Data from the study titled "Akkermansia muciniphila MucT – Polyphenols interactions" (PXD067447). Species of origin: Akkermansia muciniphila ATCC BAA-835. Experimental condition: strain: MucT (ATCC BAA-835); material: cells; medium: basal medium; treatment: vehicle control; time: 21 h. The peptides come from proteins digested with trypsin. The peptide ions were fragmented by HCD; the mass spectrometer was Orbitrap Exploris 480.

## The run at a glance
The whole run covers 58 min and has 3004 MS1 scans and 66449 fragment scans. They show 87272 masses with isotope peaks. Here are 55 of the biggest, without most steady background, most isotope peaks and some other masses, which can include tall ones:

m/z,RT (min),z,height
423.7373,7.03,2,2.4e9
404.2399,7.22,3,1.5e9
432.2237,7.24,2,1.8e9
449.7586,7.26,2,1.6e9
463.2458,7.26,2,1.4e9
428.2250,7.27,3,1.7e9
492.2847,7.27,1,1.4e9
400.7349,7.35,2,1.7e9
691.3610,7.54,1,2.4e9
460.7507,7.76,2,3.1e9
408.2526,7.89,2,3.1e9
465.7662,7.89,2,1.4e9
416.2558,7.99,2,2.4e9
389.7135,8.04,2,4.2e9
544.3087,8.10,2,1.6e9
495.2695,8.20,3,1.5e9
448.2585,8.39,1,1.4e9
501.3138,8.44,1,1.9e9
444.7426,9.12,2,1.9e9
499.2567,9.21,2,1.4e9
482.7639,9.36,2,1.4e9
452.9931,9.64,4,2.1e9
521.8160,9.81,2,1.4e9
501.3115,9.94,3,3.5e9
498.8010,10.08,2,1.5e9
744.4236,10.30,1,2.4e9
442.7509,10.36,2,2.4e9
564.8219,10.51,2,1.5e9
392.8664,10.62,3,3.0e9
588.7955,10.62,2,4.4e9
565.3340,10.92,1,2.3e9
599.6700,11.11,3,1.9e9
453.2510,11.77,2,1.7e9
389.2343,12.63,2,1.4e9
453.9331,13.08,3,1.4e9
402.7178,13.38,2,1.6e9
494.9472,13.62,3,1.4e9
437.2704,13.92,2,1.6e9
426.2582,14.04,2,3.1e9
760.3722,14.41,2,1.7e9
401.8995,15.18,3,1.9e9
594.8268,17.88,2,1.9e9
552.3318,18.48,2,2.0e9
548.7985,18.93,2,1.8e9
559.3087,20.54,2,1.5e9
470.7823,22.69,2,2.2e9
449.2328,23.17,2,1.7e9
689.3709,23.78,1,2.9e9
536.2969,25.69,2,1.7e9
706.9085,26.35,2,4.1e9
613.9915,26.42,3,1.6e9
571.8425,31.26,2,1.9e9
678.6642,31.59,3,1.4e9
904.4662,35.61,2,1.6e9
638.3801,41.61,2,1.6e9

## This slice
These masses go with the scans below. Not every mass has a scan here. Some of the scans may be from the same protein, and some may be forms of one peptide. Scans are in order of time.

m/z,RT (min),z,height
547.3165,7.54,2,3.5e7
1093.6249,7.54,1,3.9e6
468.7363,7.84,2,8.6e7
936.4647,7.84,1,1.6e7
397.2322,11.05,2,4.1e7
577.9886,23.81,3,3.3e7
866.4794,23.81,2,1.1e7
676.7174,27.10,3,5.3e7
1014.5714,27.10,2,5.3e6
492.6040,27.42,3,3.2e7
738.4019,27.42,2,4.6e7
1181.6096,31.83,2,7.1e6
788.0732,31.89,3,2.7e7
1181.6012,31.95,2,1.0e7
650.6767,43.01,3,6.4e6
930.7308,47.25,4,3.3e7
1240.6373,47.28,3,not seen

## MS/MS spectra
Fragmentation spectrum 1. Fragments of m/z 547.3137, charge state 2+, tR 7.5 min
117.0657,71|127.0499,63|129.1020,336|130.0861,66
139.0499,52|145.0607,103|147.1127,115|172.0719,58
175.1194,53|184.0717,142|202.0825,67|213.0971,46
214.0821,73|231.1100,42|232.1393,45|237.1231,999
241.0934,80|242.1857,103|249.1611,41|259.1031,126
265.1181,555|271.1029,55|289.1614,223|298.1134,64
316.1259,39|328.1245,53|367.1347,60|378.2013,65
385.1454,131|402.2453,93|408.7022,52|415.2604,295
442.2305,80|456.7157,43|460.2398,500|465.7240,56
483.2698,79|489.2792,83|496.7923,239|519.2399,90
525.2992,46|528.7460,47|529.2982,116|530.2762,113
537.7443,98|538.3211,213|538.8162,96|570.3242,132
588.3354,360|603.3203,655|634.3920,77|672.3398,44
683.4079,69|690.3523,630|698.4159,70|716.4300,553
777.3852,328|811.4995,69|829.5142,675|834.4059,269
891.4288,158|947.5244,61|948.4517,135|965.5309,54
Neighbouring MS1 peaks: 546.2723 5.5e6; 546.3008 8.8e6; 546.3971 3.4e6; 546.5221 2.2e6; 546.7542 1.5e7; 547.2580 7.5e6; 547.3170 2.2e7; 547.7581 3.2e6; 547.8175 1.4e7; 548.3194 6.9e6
Interpreted peaks:
m/z 147.1127: y1 +K
m/z 460.2398: y4 +PSE
m/z 588.3354: y5 +K
m/z 716.4300: y6 +K
m/z 829.5142: y7 +I
m/z 415.2604: y7²⁺
m/z 496.7923: y8²⁺ +Y
m/z 265.1181: b2 +TY
m/z 378.2013: b3 +I
m/z 634.3920: b5 +KK
m/z 947.5244: b8 +PSE
m/z 129.1020: y1-H2O
m/z 130.0861: y1-NH3
m/z 442.2305: y4-H2O
m/z 570.3242: y5-H2O
m/z 698.4159: y6-H2O
m/z 811.4995: y7-H2O
m/z 237.1231: a2
m/z 242.1857: int(IK)
Best match: TYIKKPSEK - 0.90

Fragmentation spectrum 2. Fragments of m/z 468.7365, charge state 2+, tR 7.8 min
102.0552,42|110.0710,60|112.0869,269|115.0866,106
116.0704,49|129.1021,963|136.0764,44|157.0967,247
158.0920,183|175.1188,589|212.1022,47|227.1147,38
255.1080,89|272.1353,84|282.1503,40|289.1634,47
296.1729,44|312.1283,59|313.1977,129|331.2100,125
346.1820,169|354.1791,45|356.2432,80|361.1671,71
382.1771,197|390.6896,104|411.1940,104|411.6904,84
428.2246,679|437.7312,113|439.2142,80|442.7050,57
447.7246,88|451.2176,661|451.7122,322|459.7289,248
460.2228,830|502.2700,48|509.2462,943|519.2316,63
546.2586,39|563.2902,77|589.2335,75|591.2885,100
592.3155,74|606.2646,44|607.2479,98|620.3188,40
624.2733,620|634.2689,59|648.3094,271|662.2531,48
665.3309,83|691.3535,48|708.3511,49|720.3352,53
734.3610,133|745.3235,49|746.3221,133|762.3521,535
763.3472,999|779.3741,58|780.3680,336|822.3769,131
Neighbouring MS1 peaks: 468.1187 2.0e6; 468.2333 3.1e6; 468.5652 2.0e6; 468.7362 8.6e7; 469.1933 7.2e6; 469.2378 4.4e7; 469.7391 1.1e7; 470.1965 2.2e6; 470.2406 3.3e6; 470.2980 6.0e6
Interpreted peaks:
m/z 175.1188: y1 +R
m/z 289.1634: y2 +N
m/z 346.1820: y3 +G
m/z 509.2462: y4 +Y
m/z 624.2733: y5 +D
m/z 780.3680: y6 +R
m/z 390.6896: y6²⁺
m/z 157.0967: b2 +GV
m/z 313.1977: b3 +R
m/z 428.2246: b4 +D
m/z 591.2885: b5 +Y
m/z 648.3094: b6 +G
m/z 762.3521: b7 +N
m/z 158.0920: y1-NH3
m/z 272.1353: y2-NH3
m/z 606.2646: y5-H2O
m/z 607.2479: y5-NH3
m/z 763.3472: y6-NH3
m/z 382.1771: y6-NH3²⁺
m/z 296.1729: b3-NH3
m/z 411.1940: b4-NH3
m/z 745.3235: b7-NH3
m/z 129.1021: a2
m/z 563.2902: a5
m/z 620.3188: a6
m/z 734.3610: a7
m/z 459.7289: prec-H2O²⁺
m/z 460.2228: prec-NH3²⁺
m/z 112.0869: immonium R-NH3
m/z 136.0764: immonium Y
Best match: GVRDYGNR - 0.99

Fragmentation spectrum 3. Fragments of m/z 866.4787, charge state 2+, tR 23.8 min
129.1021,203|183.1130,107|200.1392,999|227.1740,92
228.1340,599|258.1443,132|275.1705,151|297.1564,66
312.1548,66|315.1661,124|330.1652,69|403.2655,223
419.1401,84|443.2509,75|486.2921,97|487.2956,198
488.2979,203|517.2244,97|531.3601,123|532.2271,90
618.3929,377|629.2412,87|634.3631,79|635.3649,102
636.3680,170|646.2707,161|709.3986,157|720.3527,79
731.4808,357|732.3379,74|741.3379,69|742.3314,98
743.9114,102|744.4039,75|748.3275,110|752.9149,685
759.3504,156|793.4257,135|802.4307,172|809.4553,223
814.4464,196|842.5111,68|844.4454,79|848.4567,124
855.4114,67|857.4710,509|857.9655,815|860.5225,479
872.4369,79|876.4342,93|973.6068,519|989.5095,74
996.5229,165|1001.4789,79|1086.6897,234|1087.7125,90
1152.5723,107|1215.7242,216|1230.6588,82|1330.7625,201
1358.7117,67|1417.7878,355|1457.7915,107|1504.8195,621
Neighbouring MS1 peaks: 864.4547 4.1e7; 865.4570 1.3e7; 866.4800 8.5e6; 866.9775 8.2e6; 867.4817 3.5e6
Interpreted peaks:
m/z 275.1705: y2 +QK
m/z 403.2655: y3 +K
m/z 531.3601: y4 +K
m/z 618.3929: y5 +S
m/z 731.4808: y6 +L
m/z 860.5225: y7 +E
m/z 973.6068: y8 +L
m/z 1086.6897: y9 +L
m/z 1215.7242: y10 +E
m/z 1330.7625: y11 +D
m/z 1417.7878: y12 +S
m/z 709.3986: y12²⁺
m/z 1504.8195: y13 +S
m/z 752.9149: y13²⁺
m/z 809.4553: y14²⁺ +L
m/z 228.1340: b2 +NL
m/z 315.1661: b3 +S
m/z 517.2244: b5 +SD
m/z 646.2707: b6 +E
m/z 759.3504: b7 +L
m/z 872.4369: b8 +L
m/z 1001.4789: b9 +E
m/z 1457.7915: b13
m/z 793.4257: b14²⁺ +Q
m/z 129.1021: y1-H2O
m/z 258.1443: y2-NH3
m/z 842.5111: y7-H2O
m/z 743.9114: y13-H2O²⁺
m/z 744.4039: y13-NH3²⁺
m/z 297.1564: b3-H2O
m/z 629.2412: b6-NH3
m/z 741.3379: b7-H2O
m/z 742.3314: b7-NH3
m/z 855.4114: b8-NH3
m/z 200.1392: a2
m/z 844.4454: a8
m/z 857.4710: prec-H2O²⁺
m/z 857.9655: prec-NH3²⁺
m/z 227.1740: int(LL)
m/z 312.1548: int(ELS-H2O)
m/z 330.1652: int(ELS)
m/z 419.1401: int(SSDE)
m/z 443.2509: int(LELS)
Best match: NLSSDELLELSKKQK - 0.99

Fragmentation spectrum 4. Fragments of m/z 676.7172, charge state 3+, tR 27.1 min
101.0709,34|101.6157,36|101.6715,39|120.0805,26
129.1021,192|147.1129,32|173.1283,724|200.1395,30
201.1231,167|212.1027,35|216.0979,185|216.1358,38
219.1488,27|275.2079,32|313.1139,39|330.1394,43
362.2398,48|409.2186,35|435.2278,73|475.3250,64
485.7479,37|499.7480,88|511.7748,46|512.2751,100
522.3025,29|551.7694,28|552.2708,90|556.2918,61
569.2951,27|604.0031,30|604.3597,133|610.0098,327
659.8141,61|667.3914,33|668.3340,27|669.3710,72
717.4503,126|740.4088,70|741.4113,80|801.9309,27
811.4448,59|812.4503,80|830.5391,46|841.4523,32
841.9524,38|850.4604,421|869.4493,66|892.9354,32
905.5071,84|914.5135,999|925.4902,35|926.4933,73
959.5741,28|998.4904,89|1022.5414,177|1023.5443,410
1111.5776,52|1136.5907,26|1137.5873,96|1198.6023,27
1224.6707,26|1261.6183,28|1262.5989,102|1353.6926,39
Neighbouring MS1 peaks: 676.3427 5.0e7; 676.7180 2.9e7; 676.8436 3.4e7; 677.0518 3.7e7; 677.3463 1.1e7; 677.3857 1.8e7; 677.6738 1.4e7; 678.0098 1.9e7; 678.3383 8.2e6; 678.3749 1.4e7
Interpreted peaks:
m/z 147.1129: y1 +K
m/z 275.2079: y2 +K
m/z 362.2398: y3 +S
m/z 475.3250: y4 +L
m/z 604.3597: y5 +E
m/z 717.4503: y6 +L
m/z 830.5391: y7 +L
m/z 959.5741: y8 +E
m/z 914.5135: y16²⁺
m/z 610.0098: y16³⁺
m/z 201.1231: b2 +TV
m/z 667.3914: b6
m/z 1198.6023: b11
m/z 129.1021: y1-H2O
m/z 905.5071: y16-H2O²⁺
m/z 173.1283: a2
Best match: TVPVRNLSSDELLELSKK - 0.99

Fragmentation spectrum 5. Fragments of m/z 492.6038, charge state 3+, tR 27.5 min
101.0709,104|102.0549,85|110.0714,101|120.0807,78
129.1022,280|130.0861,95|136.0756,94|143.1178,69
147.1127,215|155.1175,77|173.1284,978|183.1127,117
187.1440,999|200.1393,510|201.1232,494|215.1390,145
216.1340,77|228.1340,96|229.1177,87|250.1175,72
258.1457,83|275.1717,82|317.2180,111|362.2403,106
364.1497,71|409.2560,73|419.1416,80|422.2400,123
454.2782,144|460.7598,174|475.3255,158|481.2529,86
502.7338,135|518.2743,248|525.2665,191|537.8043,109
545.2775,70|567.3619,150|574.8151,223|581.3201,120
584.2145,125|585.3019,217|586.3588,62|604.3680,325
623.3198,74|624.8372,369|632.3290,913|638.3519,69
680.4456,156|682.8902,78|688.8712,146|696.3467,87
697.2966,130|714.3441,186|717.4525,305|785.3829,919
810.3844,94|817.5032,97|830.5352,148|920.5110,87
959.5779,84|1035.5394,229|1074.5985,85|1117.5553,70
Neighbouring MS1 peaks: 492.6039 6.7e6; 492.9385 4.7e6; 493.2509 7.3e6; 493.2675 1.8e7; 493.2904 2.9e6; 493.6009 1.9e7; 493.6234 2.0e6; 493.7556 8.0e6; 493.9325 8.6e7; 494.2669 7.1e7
Compared with scan 3, this peptide measures about 256.15 Da lighter. Shared peaks include scan 3's b2. Moved by the same mass: that scan's y3 to 147.1127 (y1 here), y5 to 362.2403 (y3 here), y6 to 475.3255 (y4 here), y7 to 604.3680 (y5 here), y8 to 717.4525 (y6 here).
Interpreted peaks:
m/z 147.1127: y1 +K
m/z 362.2403: y3 +SK
m/z 475.3255: y4 +L
m/z 604.3680: y5 +E
m/z 717.4525: y6 +L
m/z 830.5352: y7 +L
m/z 959.5779: y8 +E
m/z 1074.5985: y9 +D
m/z 537.8043: y9²⁺
m/z 581.3201: y10²⁺ +S
m/z 624.8372: y11²⁺ +S
m/z 228.1340: b2 +NL
m/z 129.1022: y1-H2O
m/z 130.0861: y1-NH3
m/z 586.3588: y5-H2O
m/z 200.1393: a2
m/z 419.1416: int(SSDE)
m/z 102.0549: immonium E
Best match: NLSSDELLELSKK - 0.99

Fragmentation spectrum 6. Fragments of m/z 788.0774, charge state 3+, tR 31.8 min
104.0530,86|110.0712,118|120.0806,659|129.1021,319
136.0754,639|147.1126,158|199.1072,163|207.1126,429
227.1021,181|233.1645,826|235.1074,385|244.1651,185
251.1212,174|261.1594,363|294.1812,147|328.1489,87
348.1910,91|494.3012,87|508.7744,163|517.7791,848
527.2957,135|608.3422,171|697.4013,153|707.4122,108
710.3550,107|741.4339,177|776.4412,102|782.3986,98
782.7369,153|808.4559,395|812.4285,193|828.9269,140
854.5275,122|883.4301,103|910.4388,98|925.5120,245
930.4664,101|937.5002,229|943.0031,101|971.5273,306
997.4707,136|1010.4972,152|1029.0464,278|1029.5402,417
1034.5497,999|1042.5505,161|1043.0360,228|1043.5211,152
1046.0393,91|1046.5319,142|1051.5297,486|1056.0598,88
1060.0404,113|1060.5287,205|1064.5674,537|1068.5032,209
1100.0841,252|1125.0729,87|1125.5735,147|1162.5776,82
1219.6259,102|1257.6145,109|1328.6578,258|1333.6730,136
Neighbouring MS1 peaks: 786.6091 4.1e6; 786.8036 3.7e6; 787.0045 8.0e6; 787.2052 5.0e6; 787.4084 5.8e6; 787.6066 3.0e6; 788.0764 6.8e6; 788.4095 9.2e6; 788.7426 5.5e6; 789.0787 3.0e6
Interpreted peaks:
m/z 147.1126: y1 +K
m/z 294.1812: y2 +F
m/z 494.3012: y4 +SL
m/z 608.3422: y5 +N
m/z 707.4122: y6 +V
m/z 808.4559: y7 +T
m/z 937.5002: y8 +E
m/z 1034.5497: y9 +P
m/z 517.7791: y9²⁺
m/z 1219.6259: y12 +GGA
m/z 1333.6730: y13 +N
m/z 828.9269: y16²⁺ +HSV
m/z 1051.5297: y21²⁺
m/z 1125.0729: y22²⁺ +F
m/z 261.1594: b2 +IF
m/z 348.1910: b3 +S
m/z 930.4664: b9
m/z 1029.5402: b10 +V
m/z 1257.6145: b13 +NGG
m/z 1328.6578: b14 +A
m/z 129.1021: y1-H2O
m/z 508.7744: y9-H2O²⁺
m/z 1125.5735: b11-H2O
m/z 233.1645: a2
m/z 782.3986: prec-NH3³⁺
m/z 199.1072: int(PE-CO)
m/z 207.1126: int(FS-CO)
m/z 227.1021: int(PE)
m/z 235.1074: int(FS)
m/z 328.1489: int(PET)
m/z 110.0712: immonium H
m/z 120.0806: immonium F
m/z 782.7369: prec-NH3³⁺+i
Best match: IFSASISHSVNGGAPETVNSLFK - 0.99

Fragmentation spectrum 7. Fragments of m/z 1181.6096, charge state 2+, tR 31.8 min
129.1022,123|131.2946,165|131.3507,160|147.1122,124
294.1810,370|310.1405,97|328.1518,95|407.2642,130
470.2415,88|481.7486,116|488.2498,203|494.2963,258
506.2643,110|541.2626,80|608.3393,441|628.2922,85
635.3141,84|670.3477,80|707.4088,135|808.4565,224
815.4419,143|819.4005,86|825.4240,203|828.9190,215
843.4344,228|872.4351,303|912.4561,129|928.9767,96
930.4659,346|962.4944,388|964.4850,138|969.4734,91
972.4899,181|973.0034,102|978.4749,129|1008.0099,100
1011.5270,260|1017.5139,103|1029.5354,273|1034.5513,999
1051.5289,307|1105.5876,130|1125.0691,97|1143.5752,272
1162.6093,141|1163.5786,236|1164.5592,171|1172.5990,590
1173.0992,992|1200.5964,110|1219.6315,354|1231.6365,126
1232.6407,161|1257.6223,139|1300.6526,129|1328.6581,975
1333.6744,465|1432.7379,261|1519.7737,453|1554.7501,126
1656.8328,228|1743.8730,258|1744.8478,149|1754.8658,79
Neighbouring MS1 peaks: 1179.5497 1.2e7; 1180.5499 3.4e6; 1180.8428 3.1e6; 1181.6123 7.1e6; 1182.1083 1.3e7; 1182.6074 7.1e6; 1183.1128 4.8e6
Same neutral mass as scan 6, at another charge and at about the same time. Recurring here: that scan's y6, y7, y9, y12, y13, y16²⁺, y21²⁺ and y22²⁺.
Interpreted peaks:
m/z 147.1122: y1 +K
m/z 294.1810: y2 +F
m/z 407.2642: y3 +L
m/z 494.2963: y4 +S
m/z 608.3393: y5 +N
m/z 707.4088: y6 +V
m/z 808.4565: y7 +T
m/z 1034.5513: y9 +PE
m/z 1105.5876: y10 +A
m/z 1162.6093: y11 +G
m/z 1219.6315: y12 +G
m/z 1333.6744: y13 +N
m/z 1432.7379: y14 +V
m/z 1519.7737: y15 +S
m/z 1656.8328: y16 +H
m/z 828.9190: y16²⁺
m/z 1743.8730: y17 +S
m/z 872.4351: y17²⁺
m/z 928.9767: y18²⁺ +I
m/z 972.4899: y19²⁺ +S
m/z 1008.0099: y20²⁺ +A
m/z 1051.5289: y21²⁺ +S
m/z 1125.0691: y22²⁺ +F
m/z 506.2643: b5
m/z 843.4344: b8 +ISH
m/z 930.4659: b9 +S
m/z 1029.5354: b10 +V
m/z 1143.5752: b11 +N
m/z 1200.5964: b12 +G
m/z 1257.6223: b13 +G
m/z 1328.6581: b14 +A
m/z 1554.7501: b16 +PE
m/z 1754.8658: b18 +TV
m/z 978.4749: b20²⁺ +NS
m/z 129.1022: y1-H2O
m/z 488.2498: b5-H2O
m/z 825.4240: b8-H2O
m/z 912.4561: b9-H2O
m/z 1011.5270: b10-H2O
m/z 819.4005: b17-H2O²⁺
m/z 969.4734: b20-H2O²⁺
m/z 815.4419: a8
m/z 1172.5990: prec-H2O²⁺
m/z 1173.0992: prec-NH3²⁺
m/z 310.1405: int(PET-H2O)
m/z 328.1518: int(PET)
m/z 541.2626: int(PETVN)
m/z 628.2922: int(PETVNS)
Best match: IFSASISHSVNGGAPETVNSLFK - 0.99

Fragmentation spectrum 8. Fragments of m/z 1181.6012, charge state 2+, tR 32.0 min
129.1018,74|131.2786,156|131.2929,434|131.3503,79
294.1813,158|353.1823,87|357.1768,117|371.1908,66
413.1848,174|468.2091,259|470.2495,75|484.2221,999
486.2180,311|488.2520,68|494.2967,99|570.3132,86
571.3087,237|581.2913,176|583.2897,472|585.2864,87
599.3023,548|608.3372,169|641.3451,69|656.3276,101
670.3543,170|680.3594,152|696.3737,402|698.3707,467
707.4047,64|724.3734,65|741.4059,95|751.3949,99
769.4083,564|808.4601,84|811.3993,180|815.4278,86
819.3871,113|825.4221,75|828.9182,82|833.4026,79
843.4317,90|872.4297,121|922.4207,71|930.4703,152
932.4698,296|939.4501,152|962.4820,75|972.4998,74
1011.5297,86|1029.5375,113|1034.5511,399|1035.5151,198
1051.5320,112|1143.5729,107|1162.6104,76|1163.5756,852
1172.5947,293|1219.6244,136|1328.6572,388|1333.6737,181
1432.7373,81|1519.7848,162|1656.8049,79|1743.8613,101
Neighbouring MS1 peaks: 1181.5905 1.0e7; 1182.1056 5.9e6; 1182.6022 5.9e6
Same precursor as scan 7 and at about the same time. Shared peaks include that scan's y14, y15, y16, y16²⁺, y17, y17²⁺, y19²⁺ and y21²⁺.
Interpreted peaks:
m/z 294.1813: y2 +FK
m/z 494.2967: y4 +SL
m/z 608.3372: y5 +N
m/z 707.4047: y6 +V
m/z 808.4601: y7 +T
m/z 1034.5511: y9 +PE
m/z 1162.6104: y11 +GA
m/z 1219.6244: y12 +G
m/z 1333.6737: y13 +N
m/z 1432.7373: y14 +V
m/z 1519.7848: y15 +S
m/z 1656.8049: y16 +H
m/z 828.9182: y16²⁺
m/z 1743.8613: y17 +S
m/z 872.4297: y17²⁺
m/z 972.4998: y19²⁺ +SI
m/z 1051.5320: y21²⁺ +SA
m/z 843.4317: b8
m/z 930.4703: b9 +S
m/z 1029.5375: b10 +V
m/z 1143.5729: b11 +N
m/z 1328.6572: b14 +GGA
m/z 129.1018: y1-H2O
m/z 751.3949: y15-H2O²⁺
m/z 488.2520: b5-H2O
m/z 825.4221: b8-H2O
m/z 1011.5297: b10-H2O
m/z 656.3276: b14-NH3²⁺
m/z 819.3871: b17-H2O²⁺
m/z 1172.5947: prec-H2O²⁺
Best match: IFSASISHSVNGGAPETVNSLFK - 0.99

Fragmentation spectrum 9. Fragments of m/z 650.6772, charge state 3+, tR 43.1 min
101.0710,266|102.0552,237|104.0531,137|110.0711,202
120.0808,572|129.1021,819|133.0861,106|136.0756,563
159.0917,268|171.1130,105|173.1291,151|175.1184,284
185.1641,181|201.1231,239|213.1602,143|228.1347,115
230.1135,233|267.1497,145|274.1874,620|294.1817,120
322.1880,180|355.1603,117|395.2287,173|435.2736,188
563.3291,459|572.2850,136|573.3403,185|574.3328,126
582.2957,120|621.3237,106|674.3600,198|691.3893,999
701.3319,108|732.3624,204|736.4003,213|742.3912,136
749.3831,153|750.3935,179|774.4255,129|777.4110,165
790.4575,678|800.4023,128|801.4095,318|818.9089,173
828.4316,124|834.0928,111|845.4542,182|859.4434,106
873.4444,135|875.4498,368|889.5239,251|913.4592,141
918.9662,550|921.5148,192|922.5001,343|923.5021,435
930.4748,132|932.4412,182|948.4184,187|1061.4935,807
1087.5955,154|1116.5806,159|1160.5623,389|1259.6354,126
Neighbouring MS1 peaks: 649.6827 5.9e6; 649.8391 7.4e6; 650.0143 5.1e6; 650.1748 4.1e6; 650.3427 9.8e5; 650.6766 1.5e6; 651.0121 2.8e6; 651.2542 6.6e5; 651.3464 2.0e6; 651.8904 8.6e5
Interpreted peaks:
m/z 175.1184: y1 +R
m/z 322.1880: y2 +F
m/z 435.2736: y3 +I
m/z 563.3291: y4 +Q
m/z 691.3893: y5 +Q
m/z 790.4575: y6 +V
m/z 889.5239: y7 +V
m/z 818.9089: y13²⁺
m/z 875.4498: y14²⁺ +L
m/z 918.9662: y15²⁺ +S
m/z 201.1231: b2 +LS
m/z 801.4095: b7
m/z 932.4412: b8 +M
m/z 1061.4935: b9 +E
m/z 1160.5623: b10 +V
m/z 1259.6354: b11 +V
m/z 674.3600: y5-NH3
m/z 173.1291: a2
m/z 228.1347: int(VQ)
m/z 101.0710: immonium Q
m/z 102.0552: immonium E
m/z 104.0531: immonium M
m/z 120.0808: immonium F
Best match: LSLSREDMEVVQQIFR - 0.99

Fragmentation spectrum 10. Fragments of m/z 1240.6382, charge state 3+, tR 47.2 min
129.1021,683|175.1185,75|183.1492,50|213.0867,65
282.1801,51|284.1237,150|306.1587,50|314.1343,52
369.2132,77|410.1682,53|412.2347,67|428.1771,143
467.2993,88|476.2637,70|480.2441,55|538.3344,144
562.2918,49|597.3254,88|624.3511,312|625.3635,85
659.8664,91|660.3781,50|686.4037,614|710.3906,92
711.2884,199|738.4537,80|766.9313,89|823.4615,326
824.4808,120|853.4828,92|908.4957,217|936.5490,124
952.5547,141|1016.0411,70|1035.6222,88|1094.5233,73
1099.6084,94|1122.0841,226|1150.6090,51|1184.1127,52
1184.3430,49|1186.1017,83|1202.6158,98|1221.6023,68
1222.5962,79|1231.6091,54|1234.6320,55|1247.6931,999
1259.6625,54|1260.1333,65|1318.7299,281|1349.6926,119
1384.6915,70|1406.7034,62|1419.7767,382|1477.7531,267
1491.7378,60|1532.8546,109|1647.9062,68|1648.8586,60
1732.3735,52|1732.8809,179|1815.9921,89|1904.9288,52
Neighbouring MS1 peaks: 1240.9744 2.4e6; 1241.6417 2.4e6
Interpreted peaks:
m/z 175.1185: y1 +R
m/z 306.1587: y2 +M
m/z 476.2637: y4 +GI
m/z 686.4037: y6 +PL
m/z 823.4615: y7 +H
m/z 412.2347: y7²⁺
m/z 936.5490: y8 +I
m/z 1035.6222: y9 +V
m/z 1247.6931: y11 +PD
m/z 624.3511: y11²⁺
m/z 1318.7299: y12 +A
m/z 659.8664: y12²⁺
m/z 1419.7767: y13 +T
m/z 710.3906: y13²⁺
m/z 1532.8546: y14 +I
m/z 766.9313: y14²⁺
m/z 1647.9062: y15 +D
m/z 1815.9921: y17 +PA
m/z 908.4957: y17²⁺
m/z 1016.0411: y19²⁺ +TN
m/z 1122.0841: y21²⁺ +PD
m/z 1186.1017: y23²⁺ +GA
m/z 1259.6625: y24²⁺ +F
m/z 1384.6915: y26²⁺ +FC
m/z 1491.7378: y28²⁺ +DV
m/z 1732.3735: y33²⁺
m/z 467.2993: b5
m/z 538.3344: b6 +A
m/z 625.3635: b7 +S
m/z 738.4537: b8 +L
m/z 853.4828: b9 +D
m/z 952.5547: b10 +V
m/z 1099.6084: b11 +F
m/z 1202.6158: b12 +C
m/z 1349.6926: b13 +F
m/z 1406.7034: b14 +G
m/z 1477.7531: b15 +A
m/z 1904.9288: b19
m/z 1094.5233: b22²⁺ +PAD
m/z 1234.6320: prec-H2O³⁺
m/z 213.0867: int(PD)
m/z 282.1801: int(PIA)
m/z 284.1237: int(APD)
m/z 314.1343: int(PDT)
m/z 369.2132: int(PIAS)
m/z 428.1771: int(PDTN)
m/z 597.3254: int(PIASLD)
m/z 1732.8809: y33²⁺+i
Best match: GAKPIASLDVFCFGAPDTNPADITAPDVIHPLGIMR - 0.99

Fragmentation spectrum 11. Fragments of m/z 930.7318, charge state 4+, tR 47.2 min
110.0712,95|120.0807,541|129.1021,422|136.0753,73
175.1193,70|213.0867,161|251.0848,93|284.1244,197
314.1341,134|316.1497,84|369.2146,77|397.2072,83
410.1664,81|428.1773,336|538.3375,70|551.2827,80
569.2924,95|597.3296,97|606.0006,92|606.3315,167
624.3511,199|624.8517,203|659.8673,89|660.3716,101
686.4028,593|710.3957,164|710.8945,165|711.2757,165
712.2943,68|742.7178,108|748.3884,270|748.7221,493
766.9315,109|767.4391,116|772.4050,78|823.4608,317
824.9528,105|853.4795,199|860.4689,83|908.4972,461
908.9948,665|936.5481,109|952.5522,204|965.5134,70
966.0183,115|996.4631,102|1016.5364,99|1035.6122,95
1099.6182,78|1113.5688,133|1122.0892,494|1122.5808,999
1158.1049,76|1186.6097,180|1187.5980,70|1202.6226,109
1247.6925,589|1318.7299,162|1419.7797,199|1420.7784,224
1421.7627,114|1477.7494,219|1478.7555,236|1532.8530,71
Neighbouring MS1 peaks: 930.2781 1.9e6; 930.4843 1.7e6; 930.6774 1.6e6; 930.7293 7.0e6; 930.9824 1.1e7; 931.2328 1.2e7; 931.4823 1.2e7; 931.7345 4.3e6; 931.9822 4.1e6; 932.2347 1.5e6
The same neutral mass as scan 10, at another charge and at about the same time. The peaks in common include scan 10's y12, y12²⁺, y13, y13²⁺, y14, y14²⁺, y17²⁺ and y21²⁺.
Interpreted peaks:
m/z 175.1193: y1 +R
m/z 686.4028: y6
m/z 823.4608: y7 +H
m/z 936.5481: y8 +I
m/z 1035.6122: y9 +V
m/z 1247.6925: y11 +PD
m/z 624.3511: y11²⁺
m/z 1318.7299: y12 +A
m/z 659.8673: y12²⁺
m/z 1419.7797: y13 +T
m/z 710.3957: y13²⁺
m/z 1532.8530: y14 +I
m/z 766.9315: y14²⁺
m/z 908.4972: y17²⁺ +PAD
m/z 606.0006: y17³⁺
m/z 965.5134: y18²⁺ +N
m/z 1122.0892: y21²⁺ +PDT
m/z 748.3884: y21³⁺
m/z 538.3375: b6
m/z 853.4795: b9 +SLD
m/z 952.5522: b10 +V
m/z 1099.6182: b11 +F
m/z 1202.6226: b12 +C
m/z 1477.7494: b15 +FGA
m/z 1113.5688: y21-NH3²⁺
m/z 120.0807: b3-H2O²⁺
m/z 213.0867: int(PD)
m/z 251.0848: int(FC)
m/z 284.1244: int(APD)
m/z 314.1341: int(PDT)
m/z 316.1497: int(SLD)
m/z 369.2146: int(PIAS)
m/z 397.2072: int(PADI)
m/z 428.1773: int(PDTN)
m/z 569.2924: int(PADITA)
m/z 597.3296: int(PIASLD)
m/z 110.0712: immonium H
m/z 606.3315: y17³⁺+i
m/z 624.8517: y11²⁺+i
m/z 660.3716: y12²⁺+i
m/z 710.8945: y13²⁺+i
m/z 748.7221: y21³⁺+i
m/z 767.4391: y14²⁺+i
m/z 908.9948: y17²⁺+i
m/z 966.0183: y18²⁺+i
m/z 1420.7784: y13+i
m/z 1478.7555: b15+i
Best match: GAKPIASLDVFCFGAPDTNPADITAPDVIHPLGIMR - 0.90

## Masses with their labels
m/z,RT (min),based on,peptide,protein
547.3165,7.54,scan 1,TYIKKPSEK,purL
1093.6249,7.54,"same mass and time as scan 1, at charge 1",TYIKKPSEK,purL
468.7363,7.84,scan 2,GVRDYGNR,purL
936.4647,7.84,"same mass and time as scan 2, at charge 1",GVRDYGNR,purL
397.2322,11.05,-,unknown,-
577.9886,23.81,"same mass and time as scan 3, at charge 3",NLSSDELLELSKKQK,purL
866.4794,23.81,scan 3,NLSSDELLELSKKQK,purL
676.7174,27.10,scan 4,TVPVRNLSSDELLELSKK,purL
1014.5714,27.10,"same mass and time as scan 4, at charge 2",TVPVRNLSSDELLELSKK,purL
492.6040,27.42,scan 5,NLSSDELLELSKK,purL
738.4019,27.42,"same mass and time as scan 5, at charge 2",NLSSDELLELSKK,purL
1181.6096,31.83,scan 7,IFSASISHSVNGGAPETVNSLFK,purL
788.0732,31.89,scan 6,IFSASISHSVNGGAPETVNSLFK,purL
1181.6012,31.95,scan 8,IFSASISHSVNGGAPETVNSLFK,purL
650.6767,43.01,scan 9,LSLSREDMEVVQQIFR,purL
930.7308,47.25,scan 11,GAKPIASLDVFCFGAPDTNPADITAPDVIHPLGIMR,purL
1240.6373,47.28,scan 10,GAKPIASLDVFCFGAPDTNPADITAPDVIHPLGIMR,purL

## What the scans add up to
- Scans 1, 2, 3, 4, 5, 6, 7, 8, 9, 10 and 11: 8 peptides of Phosphoribosylformylglycinamidine synthase subunit PurL (purL, B2UP02). These scans cover residues 8-43, 69-100, 164-199 and 204-211 of its 800 residues.